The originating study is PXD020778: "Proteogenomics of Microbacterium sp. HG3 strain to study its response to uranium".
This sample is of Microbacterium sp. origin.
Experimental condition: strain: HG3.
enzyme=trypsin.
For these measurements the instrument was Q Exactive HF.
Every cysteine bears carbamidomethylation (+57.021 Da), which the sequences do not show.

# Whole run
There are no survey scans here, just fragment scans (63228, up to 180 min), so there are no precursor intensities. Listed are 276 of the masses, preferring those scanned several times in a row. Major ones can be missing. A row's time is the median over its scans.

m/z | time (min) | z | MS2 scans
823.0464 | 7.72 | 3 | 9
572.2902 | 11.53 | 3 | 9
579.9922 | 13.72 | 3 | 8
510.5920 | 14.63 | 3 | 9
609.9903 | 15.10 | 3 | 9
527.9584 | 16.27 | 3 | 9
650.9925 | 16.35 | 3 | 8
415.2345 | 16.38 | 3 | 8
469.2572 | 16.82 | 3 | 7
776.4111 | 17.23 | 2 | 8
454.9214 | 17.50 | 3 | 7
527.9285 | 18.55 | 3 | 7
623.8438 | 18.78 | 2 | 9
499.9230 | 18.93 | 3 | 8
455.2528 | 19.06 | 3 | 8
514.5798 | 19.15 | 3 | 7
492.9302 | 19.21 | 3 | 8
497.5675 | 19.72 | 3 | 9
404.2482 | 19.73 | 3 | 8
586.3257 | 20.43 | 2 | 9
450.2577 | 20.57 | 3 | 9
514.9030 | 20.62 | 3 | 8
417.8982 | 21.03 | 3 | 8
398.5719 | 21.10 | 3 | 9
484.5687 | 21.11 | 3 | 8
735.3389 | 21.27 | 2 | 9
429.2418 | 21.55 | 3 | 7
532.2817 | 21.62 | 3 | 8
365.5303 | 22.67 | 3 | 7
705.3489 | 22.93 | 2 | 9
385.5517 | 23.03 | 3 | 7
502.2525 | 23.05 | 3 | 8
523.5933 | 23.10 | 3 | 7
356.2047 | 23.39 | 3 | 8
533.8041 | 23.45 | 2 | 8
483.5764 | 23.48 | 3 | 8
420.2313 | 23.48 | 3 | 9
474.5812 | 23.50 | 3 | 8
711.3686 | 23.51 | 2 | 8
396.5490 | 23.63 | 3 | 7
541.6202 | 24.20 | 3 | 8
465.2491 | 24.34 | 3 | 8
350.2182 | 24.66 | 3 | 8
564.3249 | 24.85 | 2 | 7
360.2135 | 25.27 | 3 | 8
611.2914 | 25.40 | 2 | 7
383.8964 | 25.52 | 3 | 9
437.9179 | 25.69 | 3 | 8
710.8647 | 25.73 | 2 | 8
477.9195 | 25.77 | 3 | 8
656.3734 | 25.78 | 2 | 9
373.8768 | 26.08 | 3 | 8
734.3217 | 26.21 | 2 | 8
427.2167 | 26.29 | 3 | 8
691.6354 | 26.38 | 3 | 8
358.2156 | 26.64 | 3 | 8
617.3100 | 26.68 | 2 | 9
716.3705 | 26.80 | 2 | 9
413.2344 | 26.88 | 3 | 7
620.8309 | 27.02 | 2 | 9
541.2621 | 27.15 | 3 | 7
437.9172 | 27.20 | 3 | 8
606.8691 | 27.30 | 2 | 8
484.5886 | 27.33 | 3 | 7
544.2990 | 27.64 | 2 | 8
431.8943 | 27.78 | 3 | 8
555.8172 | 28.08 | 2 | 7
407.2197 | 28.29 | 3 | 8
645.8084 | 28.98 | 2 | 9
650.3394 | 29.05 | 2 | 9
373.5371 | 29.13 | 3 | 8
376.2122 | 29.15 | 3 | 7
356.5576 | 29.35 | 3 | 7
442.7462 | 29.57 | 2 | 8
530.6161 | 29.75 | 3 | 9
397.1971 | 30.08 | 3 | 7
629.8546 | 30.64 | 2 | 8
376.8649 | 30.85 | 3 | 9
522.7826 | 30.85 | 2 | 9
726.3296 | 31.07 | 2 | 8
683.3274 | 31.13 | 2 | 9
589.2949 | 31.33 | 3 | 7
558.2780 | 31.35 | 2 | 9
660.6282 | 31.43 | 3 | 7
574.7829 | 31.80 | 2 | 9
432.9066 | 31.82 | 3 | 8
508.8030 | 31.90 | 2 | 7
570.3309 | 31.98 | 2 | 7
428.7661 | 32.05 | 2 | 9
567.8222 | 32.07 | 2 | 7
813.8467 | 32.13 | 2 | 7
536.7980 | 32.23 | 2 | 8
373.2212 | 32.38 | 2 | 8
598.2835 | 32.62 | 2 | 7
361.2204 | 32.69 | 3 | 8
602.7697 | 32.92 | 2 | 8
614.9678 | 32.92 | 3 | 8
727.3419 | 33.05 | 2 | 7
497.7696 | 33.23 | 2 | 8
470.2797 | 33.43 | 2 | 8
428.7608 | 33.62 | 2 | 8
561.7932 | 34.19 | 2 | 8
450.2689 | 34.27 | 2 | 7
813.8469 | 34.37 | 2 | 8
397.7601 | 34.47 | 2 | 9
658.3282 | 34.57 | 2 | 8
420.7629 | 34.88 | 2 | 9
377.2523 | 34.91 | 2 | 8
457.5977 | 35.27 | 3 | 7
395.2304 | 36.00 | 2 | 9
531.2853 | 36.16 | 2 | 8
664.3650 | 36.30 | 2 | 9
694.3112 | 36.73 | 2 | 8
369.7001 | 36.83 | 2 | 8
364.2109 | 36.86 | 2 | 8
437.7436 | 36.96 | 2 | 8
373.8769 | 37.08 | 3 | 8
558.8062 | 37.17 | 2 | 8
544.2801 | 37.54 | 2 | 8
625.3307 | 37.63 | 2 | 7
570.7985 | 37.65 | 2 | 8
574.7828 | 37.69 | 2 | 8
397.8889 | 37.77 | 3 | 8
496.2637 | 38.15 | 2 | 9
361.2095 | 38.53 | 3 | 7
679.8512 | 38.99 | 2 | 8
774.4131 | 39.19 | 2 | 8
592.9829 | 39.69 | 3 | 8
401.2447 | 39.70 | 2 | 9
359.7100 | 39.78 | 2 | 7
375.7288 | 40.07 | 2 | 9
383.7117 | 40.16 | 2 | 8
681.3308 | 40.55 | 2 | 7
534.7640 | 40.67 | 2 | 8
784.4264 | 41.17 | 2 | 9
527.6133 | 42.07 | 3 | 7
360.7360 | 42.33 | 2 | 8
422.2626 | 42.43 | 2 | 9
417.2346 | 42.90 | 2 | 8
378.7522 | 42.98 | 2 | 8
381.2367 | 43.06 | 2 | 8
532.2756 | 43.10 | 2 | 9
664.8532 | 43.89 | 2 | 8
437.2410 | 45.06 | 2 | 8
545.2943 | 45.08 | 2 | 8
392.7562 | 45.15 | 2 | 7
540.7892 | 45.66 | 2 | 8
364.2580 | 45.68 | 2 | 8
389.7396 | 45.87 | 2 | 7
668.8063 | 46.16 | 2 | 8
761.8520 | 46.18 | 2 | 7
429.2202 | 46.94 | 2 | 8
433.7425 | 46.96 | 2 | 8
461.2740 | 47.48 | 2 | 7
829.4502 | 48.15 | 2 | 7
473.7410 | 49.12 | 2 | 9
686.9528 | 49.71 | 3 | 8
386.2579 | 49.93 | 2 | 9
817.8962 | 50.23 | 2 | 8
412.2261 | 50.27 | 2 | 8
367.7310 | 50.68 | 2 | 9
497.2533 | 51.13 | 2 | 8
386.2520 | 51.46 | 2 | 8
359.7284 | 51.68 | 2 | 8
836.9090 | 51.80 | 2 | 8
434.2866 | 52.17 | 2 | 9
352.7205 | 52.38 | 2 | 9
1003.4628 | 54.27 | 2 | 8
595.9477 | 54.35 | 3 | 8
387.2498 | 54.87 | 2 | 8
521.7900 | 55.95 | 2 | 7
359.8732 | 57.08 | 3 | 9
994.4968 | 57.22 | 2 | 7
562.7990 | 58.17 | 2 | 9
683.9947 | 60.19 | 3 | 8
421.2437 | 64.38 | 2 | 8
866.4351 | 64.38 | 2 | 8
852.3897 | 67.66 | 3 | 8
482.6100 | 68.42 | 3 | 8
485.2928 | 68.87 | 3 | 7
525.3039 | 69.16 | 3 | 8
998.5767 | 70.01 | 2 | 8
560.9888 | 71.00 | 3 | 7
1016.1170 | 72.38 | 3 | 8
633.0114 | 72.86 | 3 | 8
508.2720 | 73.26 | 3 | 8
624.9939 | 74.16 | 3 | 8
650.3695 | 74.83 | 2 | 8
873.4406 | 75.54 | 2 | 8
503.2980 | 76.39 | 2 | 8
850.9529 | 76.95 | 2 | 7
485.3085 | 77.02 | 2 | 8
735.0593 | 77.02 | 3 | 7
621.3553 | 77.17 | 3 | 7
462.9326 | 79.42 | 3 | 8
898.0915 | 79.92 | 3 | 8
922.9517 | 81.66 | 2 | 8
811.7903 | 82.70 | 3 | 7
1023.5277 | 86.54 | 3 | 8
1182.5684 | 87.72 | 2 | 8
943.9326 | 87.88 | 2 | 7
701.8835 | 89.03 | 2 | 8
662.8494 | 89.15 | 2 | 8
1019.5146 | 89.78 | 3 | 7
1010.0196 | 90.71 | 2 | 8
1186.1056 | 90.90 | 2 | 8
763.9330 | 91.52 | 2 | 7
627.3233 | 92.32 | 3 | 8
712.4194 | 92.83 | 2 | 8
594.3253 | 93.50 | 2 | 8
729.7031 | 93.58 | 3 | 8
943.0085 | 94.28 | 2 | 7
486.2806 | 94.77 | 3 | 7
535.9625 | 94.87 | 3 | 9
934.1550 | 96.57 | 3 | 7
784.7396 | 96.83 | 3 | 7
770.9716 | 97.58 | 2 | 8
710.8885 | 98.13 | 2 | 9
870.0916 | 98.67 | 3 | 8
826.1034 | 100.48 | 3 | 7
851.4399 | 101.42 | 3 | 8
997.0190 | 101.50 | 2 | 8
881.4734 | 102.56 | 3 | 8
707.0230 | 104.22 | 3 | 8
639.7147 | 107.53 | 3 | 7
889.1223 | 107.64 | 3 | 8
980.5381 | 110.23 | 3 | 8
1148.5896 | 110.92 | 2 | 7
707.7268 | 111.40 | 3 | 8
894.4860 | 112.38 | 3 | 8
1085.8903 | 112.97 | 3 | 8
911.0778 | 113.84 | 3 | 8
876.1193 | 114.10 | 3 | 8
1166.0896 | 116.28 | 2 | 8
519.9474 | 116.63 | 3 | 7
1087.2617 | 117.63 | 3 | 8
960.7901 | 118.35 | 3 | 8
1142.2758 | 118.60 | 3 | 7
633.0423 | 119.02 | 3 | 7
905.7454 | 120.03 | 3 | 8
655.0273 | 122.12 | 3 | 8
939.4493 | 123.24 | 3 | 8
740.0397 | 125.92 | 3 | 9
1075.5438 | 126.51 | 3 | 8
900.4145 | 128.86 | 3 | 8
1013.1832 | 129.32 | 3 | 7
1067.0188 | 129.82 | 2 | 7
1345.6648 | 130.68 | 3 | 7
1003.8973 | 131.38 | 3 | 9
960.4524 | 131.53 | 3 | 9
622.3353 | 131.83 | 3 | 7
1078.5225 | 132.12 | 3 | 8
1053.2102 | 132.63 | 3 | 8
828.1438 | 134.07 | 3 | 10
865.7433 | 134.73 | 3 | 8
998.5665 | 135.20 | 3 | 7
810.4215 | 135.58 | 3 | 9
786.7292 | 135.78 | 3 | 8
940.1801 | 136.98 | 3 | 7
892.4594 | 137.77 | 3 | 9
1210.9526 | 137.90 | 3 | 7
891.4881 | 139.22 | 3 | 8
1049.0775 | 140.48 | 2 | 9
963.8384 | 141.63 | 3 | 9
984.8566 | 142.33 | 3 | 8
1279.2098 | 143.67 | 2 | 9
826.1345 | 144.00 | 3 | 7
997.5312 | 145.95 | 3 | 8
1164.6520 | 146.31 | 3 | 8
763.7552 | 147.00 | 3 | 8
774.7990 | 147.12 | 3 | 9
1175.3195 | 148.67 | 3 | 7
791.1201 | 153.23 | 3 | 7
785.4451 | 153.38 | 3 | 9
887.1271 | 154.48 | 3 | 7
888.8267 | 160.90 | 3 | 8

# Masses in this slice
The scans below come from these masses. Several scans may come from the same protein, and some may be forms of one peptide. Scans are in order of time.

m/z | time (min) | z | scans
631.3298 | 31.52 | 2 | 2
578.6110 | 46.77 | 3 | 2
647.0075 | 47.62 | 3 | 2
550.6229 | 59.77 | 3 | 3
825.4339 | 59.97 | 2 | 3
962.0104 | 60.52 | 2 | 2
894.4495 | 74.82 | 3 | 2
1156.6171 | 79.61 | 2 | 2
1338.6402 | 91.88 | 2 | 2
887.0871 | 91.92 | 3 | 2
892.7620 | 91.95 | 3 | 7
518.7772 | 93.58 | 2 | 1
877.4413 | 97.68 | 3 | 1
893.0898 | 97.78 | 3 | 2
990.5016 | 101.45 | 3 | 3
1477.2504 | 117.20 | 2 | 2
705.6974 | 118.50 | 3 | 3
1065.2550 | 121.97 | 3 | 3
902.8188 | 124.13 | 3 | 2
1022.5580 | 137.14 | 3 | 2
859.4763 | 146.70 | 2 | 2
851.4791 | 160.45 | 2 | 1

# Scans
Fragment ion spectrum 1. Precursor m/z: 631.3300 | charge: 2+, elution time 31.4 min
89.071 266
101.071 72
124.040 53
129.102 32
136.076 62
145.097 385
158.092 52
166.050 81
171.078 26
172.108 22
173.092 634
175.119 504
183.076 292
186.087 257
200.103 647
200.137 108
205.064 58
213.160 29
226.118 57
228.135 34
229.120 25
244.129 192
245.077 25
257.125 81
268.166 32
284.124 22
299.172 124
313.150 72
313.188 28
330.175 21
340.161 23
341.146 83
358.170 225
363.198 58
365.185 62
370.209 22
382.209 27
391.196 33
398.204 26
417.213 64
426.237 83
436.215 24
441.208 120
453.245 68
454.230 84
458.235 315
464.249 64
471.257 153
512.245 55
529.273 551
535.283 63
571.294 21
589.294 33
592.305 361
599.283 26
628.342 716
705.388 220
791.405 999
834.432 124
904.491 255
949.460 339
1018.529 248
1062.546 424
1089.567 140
Matched peaks:
175.12 y1
458.24 y4
529.27 y5
628.34 y6
791.41 y7
904.49 y8
1018.53 y9
1089.57 y10
173.09 b2
244.13 b3
358.17 b4
471.26 b5
158.09 y1-NH3
441.21 y4-NH3
512.25 y5-NH3
226.12 b3-H2O
340.16 b4-H2O
341.15 b4-NH3
453.25 b5-H2O
454.23 b5-NH3
145.10 a2
330.18 a4
186.09 AN internal
228.14 NL internal
257.13 AAN internal
268.17 VAP internal
284.12 PAD internal
299.17 ANL internal
370.21 AANL internal
391.20 NLY internal
136.08 imm Y
Suggested sequence: TAANLYVAPADR [very strong]

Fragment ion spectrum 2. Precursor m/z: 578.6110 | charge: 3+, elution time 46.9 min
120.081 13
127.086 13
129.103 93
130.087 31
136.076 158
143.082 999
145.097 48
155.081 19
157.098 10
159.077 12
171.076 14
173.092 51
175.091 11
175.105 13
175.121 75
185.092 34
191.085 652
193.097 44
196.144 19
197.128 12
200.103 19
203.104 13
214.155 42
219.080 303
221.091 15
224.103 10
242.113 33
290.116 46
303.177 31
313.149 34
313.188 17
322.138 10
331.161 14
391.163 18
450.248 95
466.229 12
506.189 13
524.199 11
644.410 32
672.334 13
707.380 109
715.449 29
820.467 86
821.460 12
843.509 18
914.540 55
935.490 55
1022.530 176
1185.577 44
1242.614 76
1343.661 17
Matched peaks:
175.12 y1
303.18 y2
450.25 y3
707.38 y5
820.47 y6
935.49 y7
1022.53 y8
1185.58 y9
1242.61 y10
1343.66 y11
672.33 y11++
219.08 b2
290.12 b3
391.16 b4
191.09 a2
145.10 AT-CO internal
155.08 AT-H2O internal
159.08 TG internal
173.09 AT internal
185.09 TT-H2O internal
193.10 GY-CO internal
203.10 TT internal
221.09 GY internal
322.14 TGY internal
331.16 ATTG internal
120.08 imm F
136.08 imm Y
Suggested sequence: SMATTGYSDLKEFQR [very strong]

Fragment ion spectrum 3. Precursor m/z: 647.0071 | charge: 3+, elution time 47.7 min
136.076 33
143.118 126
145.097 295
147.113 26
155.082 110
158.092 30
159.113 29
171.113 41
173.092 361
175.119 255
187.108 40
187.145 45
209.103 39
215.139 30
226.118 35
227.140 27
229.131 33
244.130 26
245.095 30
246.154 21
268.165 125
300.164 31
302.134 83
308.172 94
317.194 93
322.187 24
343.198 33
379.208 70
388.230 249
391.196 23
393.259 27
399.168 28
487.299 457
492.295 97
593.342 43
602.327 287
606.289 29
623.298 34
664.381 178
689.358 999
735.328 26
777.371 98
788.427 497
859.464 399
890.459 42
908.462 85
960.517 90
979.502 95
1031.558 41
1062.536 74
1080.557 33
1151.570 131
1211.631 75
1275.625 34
Matched peaks:
175.12 y1
246.15 y2
317.19 y3
388.23 y4
487.30 y5
602.33 y6
689.36 y7
788.43 y8
859.46 y9
960.52 y10
1031.56 y11
1275.63 y13
173.09 b2
343.20 b4
593.34 b6
664.38 b7
908.46 b9
979.50 b10
1080.56 b11
158.09 y1-NH3
229.13 y2-NH3
300.16 y3-NH3
1211.63 y13-CH4SO
155.08 b2-H2O
268.17 b3-H2O
890.46 b9-H2O
1062.54 b11-H2O
145.10 a2
143.12 LG-CO internal
159.11 VS-CO internal
171.11 LG internal
187.11 VS internal
187.15 TL-CO internal
209.10 HA internal
215.14 TL internal
226.12 ATA-H2O internal
244.13 ATA internal
245.10 PM(ox) internal
302.13 VSD internal
308.17 GIH internal
322.19 IHA internal
379.21 GIHA internal
Suggested sequence: ATLGIHAPM(ox)ATAVSDVAAAR [very strong]

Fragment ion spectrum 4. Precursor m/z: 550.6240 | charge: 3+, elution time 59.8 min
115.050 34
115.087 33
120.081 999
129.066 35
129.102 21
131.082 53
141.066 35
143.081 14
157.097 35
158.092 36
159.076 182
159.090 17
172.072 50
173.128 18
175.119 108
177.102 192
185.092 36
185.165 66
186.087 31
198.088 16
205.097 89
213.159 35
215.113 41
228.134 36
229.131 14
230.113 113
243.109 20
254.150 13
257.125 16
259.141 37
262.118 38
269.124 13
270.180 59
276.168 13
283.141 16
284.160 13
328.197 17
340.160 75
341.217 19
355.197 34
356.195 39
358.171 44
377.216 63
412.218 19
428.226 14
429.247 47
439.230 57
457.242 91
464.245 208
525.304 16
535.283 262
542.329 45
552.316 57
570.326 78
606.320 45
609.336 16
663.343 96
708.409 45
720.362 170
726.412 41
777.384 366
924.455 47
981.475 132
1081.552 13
Matched peaks:
175.12 y1
276.17 y2
377.22 y3
464.25 y4
535.28 y5
606.32 y6
663.34 y7
720.36 y8
777.38 y9
924.46 y10
981.48 y11
159.08 b2
230.11 b3
358.17 b5
457.24 b6
570.33 b7
726.41 b9
158.09 y1-NH3
259.14 y2-NH3
141.07 b2-H2O
283.14 b4-H2O
340.16 b5-H2O
439.23 b6-H2O
552.32 b7-H2O
708.41 b9-H2O
131.08 a2
429.25 a6
542.33 a7
115.05 GG internal
115.09 AA-CO internal
129.07 GA internal
129.10 GV-CO internal
143.08 AA internal
157.10 GV internal
172.07 GGG internal
177.10 GF-CO internal
185.17 VL-CO internal
186.09 GGA internal
205.10 GF internal
213.16 VL internal
228.13 AGV internal
243.11 GGGA internal
257.13 GAAG internal
262.12 GFG internal
270.18 GVL internal
341.22 AGVL internal
120.08 imm F
Suggested sequence: TGAAGVLVGFGGGAASTTR [very strong]

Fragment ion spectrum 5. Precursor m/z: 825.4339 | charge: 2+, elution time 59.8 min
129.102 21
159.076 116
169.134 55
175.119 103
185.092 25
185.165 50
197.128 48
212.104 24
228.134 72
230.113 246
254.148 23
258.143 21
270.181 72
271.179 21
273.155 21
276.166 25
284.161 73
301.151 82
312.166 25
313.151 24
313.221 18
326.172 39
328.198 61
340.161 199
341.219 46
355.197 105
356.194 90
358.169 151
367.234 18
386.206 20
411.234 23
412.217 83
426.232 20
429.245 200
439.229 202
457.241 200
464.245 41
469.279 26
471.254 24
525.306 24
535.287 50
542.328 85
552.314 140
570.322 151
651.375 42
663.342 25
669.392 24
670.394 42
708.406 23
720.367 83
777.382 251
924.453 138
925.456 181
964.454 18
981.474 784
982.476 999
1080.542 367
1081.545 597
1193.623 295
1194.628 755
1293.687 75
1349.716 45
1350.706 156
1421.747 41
Same neutral mass as scan 4, at another charge and at about the same time. The peaks in common include that scan's y2, y4, y5, y7, y8, y9, y10 and y11.
Matched peaks:
175.12 y1
276.17 y2
464.25 y4
535.29 y5
663.34 y7
720.37 y8
777.38 y9
924.45 y10
981.47 y11
1080.54 y12
1193.62 y13
1349.72 y15
159.08 b2
230.11 b3
301.15 b4
358.17 b5
457.24 b6
570.32 b7
669.39 b8
964.45 y11-NH3
212.10 b3-H2O
340.16 b5-H2O
439.23 b6-H2O
552.31 b7-H2O
708.41 b9-H2O
273.16 a4
429.25 a6
542.33 a7
228.13 AGV internal
270.18 GVL internal
341.22 AGVL internal
Suggested sequence: TGAAGVLVGFGGGAASTTR [very strong]

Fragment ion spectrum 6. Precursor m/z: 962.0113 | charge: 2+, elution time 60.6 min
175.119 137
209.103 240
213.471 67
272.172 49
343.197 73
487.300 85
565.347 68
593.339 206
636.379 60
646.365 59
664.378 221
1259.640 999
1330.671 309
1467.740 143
Compared with scan 3, the neutral mass is about 15.99 Da lighter. Recurring here: that scan's b4, b6, b7, y1 and y5. Shifted by that mass: scan 3's y13 to 1259.64.
Matched peaks:
175.12 y1
487.30 y5
1259.64 y13
1330.67 y14
1467.74 y15
343.20 b4
593.34 b6
664.38 b7
646.37 b7-H2O
565.35 a6
636.38 a7
209.10 HA internal
Suggested sequence: ATLGIHAPMATAVSDVAAAR [strong]

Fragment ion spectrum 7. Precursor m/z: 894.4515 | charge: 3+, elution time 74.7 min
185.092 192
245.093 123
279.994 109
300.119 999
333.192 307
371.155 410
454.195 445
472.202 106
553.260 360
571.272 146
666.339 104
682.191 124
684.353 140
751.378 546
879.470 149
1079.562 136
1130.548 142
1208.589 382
Matched peaks:
333.19 y2
751.38 y6
879.47 y7
1079.56 y9
1208.59 y10
1130.55 b22-NH3++
300.12 PSD internal
371.16 APSD internal
472.20 PSDAT internal
571.27 PSDATV internal
Suggested sequence: VAPSDATVITGAEM(ox)IEAEKPYSAWK at M+1 [weak]

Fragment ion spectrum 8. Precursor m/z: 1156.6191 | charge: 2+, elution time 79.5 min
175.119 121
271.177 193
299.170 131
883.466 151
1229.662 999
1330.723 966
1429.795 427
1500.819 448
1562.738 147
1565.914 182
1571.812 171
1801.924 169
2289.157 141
Matched peaks:
175.12 y1
1229.66 y11
1330.72 y12
1429.80 y13
1500.82 y14
1801.92 y17
299.17 b4
883.47 b10
271.18 a4
Suggested sequence: AAGVVIDDAAVTPQYVQGLTPAR [weak]; else AAGVVIDDAAVTPQYVQGITPAR [weak]
The I/L forms fit the peaks equally well.

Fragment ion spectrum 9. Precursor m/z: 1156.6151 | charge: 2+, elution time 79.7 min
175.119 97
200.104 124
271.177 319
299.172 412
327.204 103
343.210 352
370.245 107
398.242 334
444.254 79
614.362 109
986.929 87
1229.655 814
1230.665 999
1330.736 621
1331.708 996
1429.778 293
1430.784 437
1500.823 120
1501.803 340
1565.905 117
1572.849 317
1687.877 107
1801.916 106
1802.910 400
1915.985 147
Matched peaks:
175.12 y1
343.21 y3
444.25 y4
614.36 y6
1429.78 y13
1500.82 y14
1801.92 y17
200.10 b3
299.17 b4
398.24 b5
271.18 a4
370.25 a5
327.20 AGVV internal
1430.78 y13 M+1
Suggested sequence: AAGVVIDDAAVTPQYVQGLTPAR [weak]; else AAGVVIDDAAVTPQYVQGITPAR [weak]
The I/L forms fit the peaks equally well.

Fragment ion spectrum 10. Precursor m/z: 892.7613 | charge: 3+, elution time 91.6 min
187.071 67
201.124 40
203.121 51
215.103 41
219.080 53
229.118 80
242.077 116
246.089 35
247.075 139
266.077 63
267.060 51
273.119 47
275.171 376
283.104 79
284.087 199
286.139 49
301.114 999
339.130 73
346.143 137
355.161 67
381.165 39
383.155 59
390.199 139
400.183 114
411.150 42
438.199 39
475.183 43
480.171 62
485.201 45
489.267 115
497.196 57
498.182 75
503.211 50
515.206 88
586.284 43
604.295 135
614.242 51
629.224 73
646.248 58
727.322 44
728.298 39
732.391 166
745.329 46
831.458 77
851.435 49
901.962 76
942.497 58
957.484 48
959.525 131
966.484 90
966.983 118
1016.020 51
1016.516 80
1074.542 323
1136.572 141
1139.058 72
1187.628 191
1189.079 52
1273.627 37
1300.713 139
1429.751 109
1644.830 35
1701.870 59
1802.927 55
Matched peaks:
275.17 y3
390.20 y4
489.27 y5
604.30 y6
732.39 y7
831.46 y8
959.53 y9
1074.54 y10
1187.63 y11
1300.71 y12
1429.75 y13
1644.83 y15
1701.87 y16
851.44 y16++
1802.93 y17
901.96 y17++
966.48 y18++
1016.02 y19++
1139.06 y21++
301.11 b3
400.18 b4
515.21 b5
646.25 b6
201.12 y2-NH3
586.28 y6-H2O
942.50 y9-NH3
957.48 y18-H2O++
283.10 b3-H2O
284.09 b3-NH3
383.16 b4-NH3
497.20 b5-H2O
498.18 b5-NH3
629.22 b6-NH3
728.30 b7-NH3
273.12 a3
187.07 GE internal
215.10 VD internal
219.08 DM-CO internal
229.12 EV internal
247.08 DM internal
286.14 GEV internal
346.14 VDM internal
475.18 EVDM internal
966.98 y18++ M+1
1016.52 y19++ M+1
Suggested sequence: NGEVDMVETGSQELIDQVKDVDGAK [very strong]

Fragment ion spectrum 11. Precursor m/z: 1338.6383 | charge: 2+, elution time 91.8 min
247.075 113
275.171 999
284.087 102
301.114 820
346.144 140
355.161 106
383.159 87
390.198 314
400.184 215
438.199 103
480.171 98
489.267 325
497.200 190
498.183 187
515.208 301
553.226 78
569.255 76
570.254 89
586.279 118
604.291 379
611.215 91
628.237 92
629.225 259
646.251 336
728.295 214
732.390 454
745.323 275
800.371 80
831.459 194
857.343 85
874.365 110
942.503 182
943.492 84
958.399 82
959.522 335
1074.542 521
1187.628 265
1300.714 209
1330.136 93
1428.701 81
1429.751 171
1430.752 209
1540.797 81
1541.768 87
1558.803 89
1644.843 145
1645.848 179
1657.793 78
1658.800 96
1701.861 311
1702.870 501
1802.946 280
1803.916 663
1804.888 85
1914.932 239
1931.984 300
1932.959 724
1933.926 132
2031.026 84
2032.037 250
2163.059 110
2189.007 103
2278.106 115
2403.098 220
The same neutral mass as scan 10, in a different charge state and at about the same time. Shared peaks include scan 10's y8, y9, y10, y11, y12, y13, y15 and y16.
Matched peaks:
275.17 y3
390.20 y4
489.27 y5
604.29 y6
732.39 y7
831.46 y8
959.52 y9
1074.54 y10
1187.63 y11
1300.71 y12
1429.75 y13
1644.84 y15
1701.86 y16
2031.03 y19
301.11 b3
400.18 b4
515.21 b5
646.25 b6
745.32 b7
874.37 b8
586.28 y6-H2O
1540.80 y14-NH3
1914.93 y18-NH3
284.09 b3-NH3
383.16 b4-NH3
497.20 b5-H2O
498.18 b5-NH3
628.24 b6-H2O
629.23 b6-NH3
728.30 b7-NH3
857.34 b8-NH3
1330.14 prec-NH3++
247.08 DM internal
346.14 VDM internal
1430.75 y13 M+1
1645.85 y15 M+1
1702.87 y16 M+1
Suggested sequence: NGEVDMVETGSQELIDQVKDVDGAK [very strong]

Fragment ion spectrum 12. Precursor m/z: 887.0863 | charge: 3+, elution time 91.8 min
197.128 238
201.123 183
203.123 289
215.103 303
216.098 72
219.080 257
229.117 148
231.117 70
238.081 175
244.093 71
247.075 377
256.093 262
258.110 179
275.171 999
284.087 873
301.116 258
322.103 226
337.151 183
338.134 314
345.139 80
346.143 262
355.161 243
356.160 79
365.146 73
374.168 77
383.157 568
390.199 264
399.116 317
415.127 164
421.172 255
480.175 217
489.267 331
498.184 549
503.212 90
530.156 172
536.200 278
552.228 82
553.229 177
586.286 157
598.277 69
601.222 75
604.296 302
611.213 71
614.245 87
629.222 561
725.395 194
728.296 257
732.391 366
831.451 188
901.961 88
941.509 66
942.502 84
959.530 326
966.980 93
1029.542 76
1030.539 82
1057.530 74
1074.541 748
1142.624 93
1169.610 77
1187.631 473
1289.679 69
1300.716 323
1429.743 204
Compared with scan 11, this peptide measures about 17.02 Da lighter. Shared peaks include that scan's y6, y7, y8, y9, y10, y11, y12 and y13. Moved by the same mass: that scan's b3 to 284.09, b4 to 383.16, b5 to 498.18, b6 to 629.22, b7 to 728.30.
Matched peaks:
275.17 y3
390.20 y4
489.27 y5
604.30 y6
732.39 y7
831.45 y8
959.53 y9
1074.54 y10
1187.63 y11
1300.72 y12
1429.74 y13
901.96 y17++
284.09 b3
383.16 b4
498.18 b5
629.22 b6
728.30 b7
201.12 y2-NH3
586.29 y6-H2O
941.51 y9-H2O
942.50 y9-NH3
1057.53 y10-NH3
1169.61 y11-H2O
365.15 b4-H2O
480.18 b5-H2O
611.21 b6-H2O
256.09 a3
355.16 a4
203.12 MV-CO internal
215.10 VD internal
216.10 SQ internal
219.08 DM-CO internal
229.12 EV internal
231.12 MV internal
244.09 DQ internal
247.08 DM internal
258.11 QE internal
345.14 SQE internal
346.14 VDM internal
374.17 TGSQ internal
Suggested sequence: N(-nh3)GEVDMVETGSQELIDQVKDVDGAK [moderate]

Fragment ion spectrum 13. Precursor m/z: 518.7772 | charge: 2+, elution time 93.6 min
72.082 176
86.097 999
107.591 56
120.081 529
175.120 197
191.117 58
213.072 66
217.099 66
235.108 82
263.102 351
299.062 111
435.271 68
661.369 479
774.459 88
Matched peaks:
175.12 y1
435.27 y3
661.37 y5
774.46 y6
263.10 b2
235.11 a2
86.10 imm L/I
120.08 imm F
Suggested sequence: FDLPEFLR [very strong]

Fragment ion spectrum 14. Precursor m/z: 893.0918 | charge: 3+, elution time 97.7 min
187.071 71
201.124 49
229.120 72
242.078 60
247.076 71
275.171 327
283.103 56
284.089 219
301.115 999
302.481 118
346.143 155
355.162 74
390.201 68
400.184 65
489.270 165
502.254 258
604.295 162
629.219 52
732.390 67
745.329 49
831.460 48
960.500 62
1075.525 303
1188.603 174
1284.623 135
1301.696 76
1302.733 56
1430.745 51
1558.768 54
Against scan 10, this peptide measures about 0.99 Da heavier. Shared peaks include scan 10's b3, b4, y3, y4, y5, y6, y7 and y8. Shifted by that mass: that scan's y9 to 960.50, y10 to 1075.53, y11 to 1188.60, y12 to 1301.70, y13 to 1430.75.
Matched peaks:
275.17 y3
390.20 y4
489.27 y5
604.30 y6
732.39 y7
831.46 y8
960.50 y9
1075.53 y10
1188.60 y11
1301.70 y12
1430.75 y13
301.12 b3
400.18 b4
745.33 b7
201.12 y2-NH3
283.10 b3-H2O
284.09 b3-NH3
629.22 b6-NH3
187.07 GE internal
229.12 EV internal
247.08 DM internal
346.14 VDM internal
Suggested sequence: NGEVDMVETGSQELIDQ(deam)VKDVDGAK [very strong]

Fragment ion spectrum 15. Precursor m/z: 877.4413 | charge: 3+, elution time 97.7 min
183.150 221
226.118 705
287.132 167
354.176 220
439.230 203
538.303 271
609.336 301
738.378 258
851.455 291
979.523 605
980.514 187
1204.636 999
Matched peaks:
439.23 y3
538.30 y4
609.34 y5
738.38 y6
851.46 y7
979.52 y8
1204.64 y10
226.12 PQ internal
354.18 PQQ internal
Suggested sequence: SSGTPGQDDLLAGLNPQQLEAVTYR [strong]

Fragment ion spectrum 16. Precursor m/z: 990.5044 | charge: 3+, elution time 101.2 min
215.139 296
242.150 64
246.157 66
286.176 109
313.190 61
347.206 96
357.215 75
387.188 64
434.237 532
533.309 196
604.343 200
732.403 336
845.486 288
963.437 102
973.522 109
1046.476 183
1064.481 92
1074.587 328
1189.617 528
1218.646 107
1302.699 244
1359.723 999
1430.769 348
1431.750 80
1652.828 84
Matched peaks:
246.16 y2
347.21 y3
434.24 y4
533.31 y5
604.34 y6
732.40 y7
845.49 y8
1074.59 y10
1189.62 y11
1302.70 y12
1359.72 y13
1430.77 y14
215.14 b2
286.18 b3
357.22 b4
963.44 b10
1064.48 b11
1046.48 b11-H2O
242.15 QI internal
313.19 IQA internal
387.19 GIDT internal
Suggested sequence: TLAATM(ox)TDAATYGAALAGIDTQIQAVSTAR [very strong]

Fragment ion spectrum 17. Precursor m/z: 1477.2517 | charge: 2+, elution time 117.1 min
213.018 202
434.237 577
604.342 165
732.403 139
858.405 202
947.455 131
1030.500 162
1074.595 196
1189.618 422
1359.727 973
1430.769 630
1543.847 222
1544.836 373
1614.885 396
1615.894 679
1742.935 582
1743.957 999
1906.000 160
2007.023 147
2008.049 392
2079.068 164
Compared with scan 16, this peptide measures about 16.00 Da lighter. Shared peaks include that scan's y4, y6, y7, y10, y11, y13 and y14. Moved by the same mass: scan 16's b10 to 947.46.
Matched peaks:
434.24 y4
604.34 y6
732.40 y7
1074.60 y10
1189.62 y11
1359.73 y13
1430.77 y14
1543.85 y15
1614.89 y16
1742.94 y18
1906.00 y19
947.46 b10
858.41 b9-H2O
1030.50 b11-H2O
1615.89 y16 M+1
Suggested sequence: TLAATMTDAATYGAALAGIDTQIQAVSTAR [strong]

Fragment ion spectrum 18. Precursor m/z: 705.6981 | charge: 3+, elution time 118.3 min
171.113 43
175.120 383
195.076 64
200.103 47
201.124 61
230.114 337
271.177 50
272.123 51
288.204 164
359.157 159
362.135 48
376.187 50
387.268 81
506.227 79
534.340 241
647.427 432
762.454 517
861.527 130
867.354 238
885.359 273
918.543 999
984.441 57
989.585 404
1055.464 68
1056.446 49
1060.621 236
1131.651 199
Matched peaks:
175.12 y1
288.20 y2
387.27 y3
534.34 y4
647.43 y5
762.45 y6
861.53 y7
918.54 y8
989.59 y9
1060.62 y10
1131.65 y11
230.11 b2
359.16 b3
506.23 b4
885.36 b7
984.44 b8
1055.46 b9
271.18 y2-NH3
867.35 b7-H2O
171.11 VA internal
200.10 AAG internal
201.12 TV internal
272.12 GVD internal
376.19 DLF internal
Suggested sequence: TQEFYDTVAAAGVDLFVIR [very strong]

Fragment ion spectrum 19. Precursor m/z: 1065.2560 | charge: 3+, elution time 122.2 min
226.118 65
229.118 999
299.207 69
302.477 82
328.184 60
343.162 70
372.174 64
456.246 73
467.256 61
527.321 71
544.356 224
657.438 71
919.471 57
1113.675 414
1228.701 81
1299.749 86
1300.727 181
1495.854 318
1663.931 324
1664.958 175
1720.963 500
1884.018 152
Matched peaks:
544.36 y5
657.44 y6
1113.68 y11
1228.70 y12
1299.75 y13
1495.85 y15
1663.93 y17
1720.96 y18
1884.02 y19
229.12 b2
328.18 b3
527.32 y5-NH3
226.12 GPA internal
343.16 EVGG internal
372.17 LEE internal
Suggested sequence: VEVGGIGTLEEILYGPAPVADGTANLIGALRK [strong]

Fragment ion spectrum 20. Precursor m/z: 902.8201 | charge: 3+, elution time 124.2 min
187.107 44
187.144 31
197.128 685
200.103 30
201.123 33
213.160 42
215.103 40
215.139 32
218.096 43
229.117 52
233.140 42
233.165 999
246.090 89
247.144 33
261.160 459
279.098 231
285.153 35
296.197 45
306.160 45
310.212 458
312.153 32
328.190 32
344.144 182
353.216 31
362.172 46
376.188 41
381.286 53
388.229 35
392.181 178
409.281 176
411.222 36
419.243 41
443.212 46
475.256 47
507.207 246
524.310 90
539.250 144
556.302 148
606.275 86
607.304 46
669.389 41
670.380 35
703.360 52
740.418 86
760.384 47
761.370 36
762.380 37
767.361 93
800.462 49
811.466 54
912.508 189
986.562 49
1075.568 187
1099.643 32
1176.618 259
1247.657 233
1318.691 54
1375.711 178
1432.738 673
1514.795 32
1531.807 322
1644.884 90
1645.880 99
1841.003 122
Matched peaks:
306.16 y2
419.24 y3
556.30 y4
669.39 y5
740.42 y6
811.47 y7
912.51 y8
1075.57 y9
1176.62 y10
1247.66 y11
1318.69 y12
1375.71 y13
1432.74 y14
1531.81 y15
1644.88 y16
1841.00 y18
261.16 b2
539.25 b4
767.36 b6
233.17 a2
187.11 DV-CO internal
197.13 VP internal
200.10 GAA internal
201.12 DL-CO internal
213.16 VI internal
215.10 DV internal
229.12 DL internal
279.10 YD internal
296.20 VPV internal
310.21 PVI internal
312.15 DVP internal
328.19 LDV internal
344.14 DLD internal
392.18 IYD internal
409.28 VPVI internal
411.22 DVPV internal
443.21 DLDV internal
507.21 YDLD internal
1645.88 y16 M+1
Suggested sequence: FIYDLDVPVIVGGAATYTAALHLMR [very strong]

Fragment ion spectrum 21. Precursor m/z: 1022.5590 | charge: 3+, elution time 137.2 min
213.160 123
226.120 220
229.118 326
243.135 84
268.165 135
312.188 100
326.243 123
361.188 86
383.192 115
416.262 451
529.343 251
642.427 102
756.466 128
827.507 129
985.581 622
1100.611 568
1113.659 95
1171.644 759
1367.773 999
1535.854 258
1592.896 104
Against scan 19, this peptide measures about 128.09 Da lighter. Recurring here: scan 19's b2. Moved by the same mass: scan 19's y5 to 416.26 (y4 here), y6 to 529.34 (y5 here), y11 to 985.58 (y10 here), y12 to 1100.61 (y11 here), y13 to 1171.64 (y12 here).
Matched peaks:
416.26 y4
529.34 y5
642.43 y6
756.47 y7
827.51 y8
985.58 y10
1100.61 y11
1171.64 y12
1367.77 y14
1535.85 y16
1592.90 y17
229.12 b2
226.12 GPA internal
243.14 LE internal
268.17 APV internal
383.19 PVAD internal
Suggested sequence: VEVGGIGTLEEILYGPAPVADGTANLIGALR [strong]

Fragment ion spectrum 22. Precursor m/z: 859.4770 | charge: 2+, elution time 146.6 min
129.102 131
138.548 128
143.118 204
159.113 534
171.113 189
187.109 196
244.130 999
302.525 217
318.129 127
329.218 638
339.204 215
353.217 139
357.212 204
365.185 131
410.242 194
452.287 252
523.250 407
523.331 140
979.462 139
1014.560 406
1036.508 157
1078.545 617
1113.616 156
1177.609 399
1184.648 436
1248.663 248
Matched peaks:
365.19 y3
523.25 y5
979.46 y9
1078.55 y10
1177.61 y11
1248.66 y12
187.11 b2
244.13 b3
357.21 b4
129.10 y1-H2O
1113.62 y11-CH4SO
1184.65 y12-CH4SO
339.20 b4-H2O
452.29 b5-H2O
523.33 b6-H2O
159.11 a2
329.22 a4
143.12 GL-CO internal
171.11 GL internal
Suggested sequence: SVGLLAVVDDILSAAM(ox)K [very strong]

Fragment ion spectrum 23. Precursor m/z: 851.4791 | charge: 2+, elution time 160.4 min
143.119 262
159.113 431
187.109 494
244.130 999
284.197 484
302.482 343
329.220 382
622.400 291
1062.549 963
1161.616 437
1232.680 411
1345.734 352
Against scan 22, the neutral mass is about 16.00 Da lighter. Shared peaks include scan 22's b2 and b3. Moved by the same mass: scan 22's y10 to 1062.55, y11 to 1161.62, y12 to 1232.68.
Matched peaks:
1062.55 y10
1161.62 y11
1232.68 y12
1345.73 y13
187.11 b2
244.13 b3
622.40 b7-H2O
159.11 a2
284.20 GLL internal
Suggested sequence: SVGLLAVVDDILSAAMK [strong]

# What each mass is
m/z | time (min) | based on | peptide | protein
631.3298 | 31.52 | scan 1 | TAANLYVAPADR | -
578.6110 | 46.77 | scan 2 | SMATTGYSDLKEFQR | GuaB3 family IMP dehydrogenase-related protein (A0ACD4BCW0)
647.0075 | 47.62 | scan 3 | ATLGIHAPM(ox)ATAVSDVAAAR | GuaB3 family IMP dehydrogenase-related protein (A0ACD4BCW0)
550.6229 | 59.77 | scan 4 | TGAAGVLVGFGGGAASTTR | GuaB3 family IMP dehydrogenase-related protein (A0ACD4BCW0)
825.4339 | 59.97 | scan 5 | TGAAGVLVGFGGGAASTTR | GuaB3 family IMP dehydrogenase-related protein (A0ACD4BCW0)
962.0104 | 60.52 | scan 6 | ATLGIHAPMATAVSDVAAAR | GuaB3 family IMP dehydrogenase-related protein (A0ACD4BCW0)
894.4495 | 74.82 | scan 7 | VAPSDATVITGAEM(ox)IEAEKPYSAWK at M+1 (uncertain) | -
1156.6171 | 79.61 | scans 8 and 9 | AAGVVIDDAAVTPQYVQGLTPAR (I or L uncertain) | ABC transporter (A0A4Y4B3B4)
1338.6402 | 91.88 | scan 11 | NGEVDMVETGSQELIDQVKDVDGAK | -
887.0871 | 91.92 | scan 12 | N(-nh3)GEVDMVETGSQELIDQVKDVDGAK (uncertain) | -
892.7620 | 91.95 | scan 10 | NGEVDMVETGSQELIDQVKDVDGAK | -
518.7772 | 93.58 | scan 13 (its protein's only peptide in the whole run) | FDLPEFLR | AMP-binding protein (A0ACD4B4A9) (rests on one peptide)
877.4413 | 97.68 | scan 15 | SSGTPGQDDLLAGLNPQQLEAVTYR | -
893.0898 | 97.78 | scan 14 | NGEVDMVETGSQELIDQ(deam)VKDVDGAK | -
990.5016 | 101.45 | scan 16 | TLAATM(ox)TDAATYGAALAGIDTQIQAVSTAR | -
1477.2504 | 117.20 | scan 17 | TLAATMTDAATYGAALAGIDTQIQAVSTAR | -
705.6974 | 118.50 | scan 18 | TQEFYDTVAAAGVDLFVIR | GuaB3 family IMP dehydrogenase-related protein (A0ACD4BCW0)
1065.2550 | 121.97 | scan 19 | VEVGGIGTLEEILYGPAPVADGTANLIGALRK | GuaB3 family IMP dehydrogenase-related protein (A0ACD4BCW0)
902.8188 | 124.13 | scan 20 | FIYDLDVPVIVGGAATYTAALHLMR | GuaB3 family IMP dehydrogenase-related protein (A0ACD4BCW0)
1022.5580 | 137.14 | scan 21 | VEVGGIGTLEEILYGPAPVADGTANLIGALR | GuaB3 family IMP dehydrogenase-related protein (A0ACD4BCW0)
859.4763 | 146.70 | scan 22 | SVGLLAVVDDILSAAM(ox)K | ABC transporter (A0A4Y4B3B4)
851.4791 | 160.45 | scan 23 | SVGLLAVVDDILSAAMK | ABC transporter (A0A4Y4B3B4)

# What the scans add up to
- Scans 2, 3, 4, 5, 6, 18, 19, 20 and 21: 7 peptides of GuaB3 family IMP dehydrogenase-related protein (NMQ05_05310, A0ACD4BCW0, Microbacterium maritypicum). These scans cover residues 142-160, 181-244 and 315-361 of its 371 residues.
- Scans 8, 9, 22 and 23: 2 peptides of ABC transporter (MLI01_02540, A0A4Y4B3B4, Microbacterium maritypicum). These scans cover residues 2-18 and 23-45 of its 305 residues.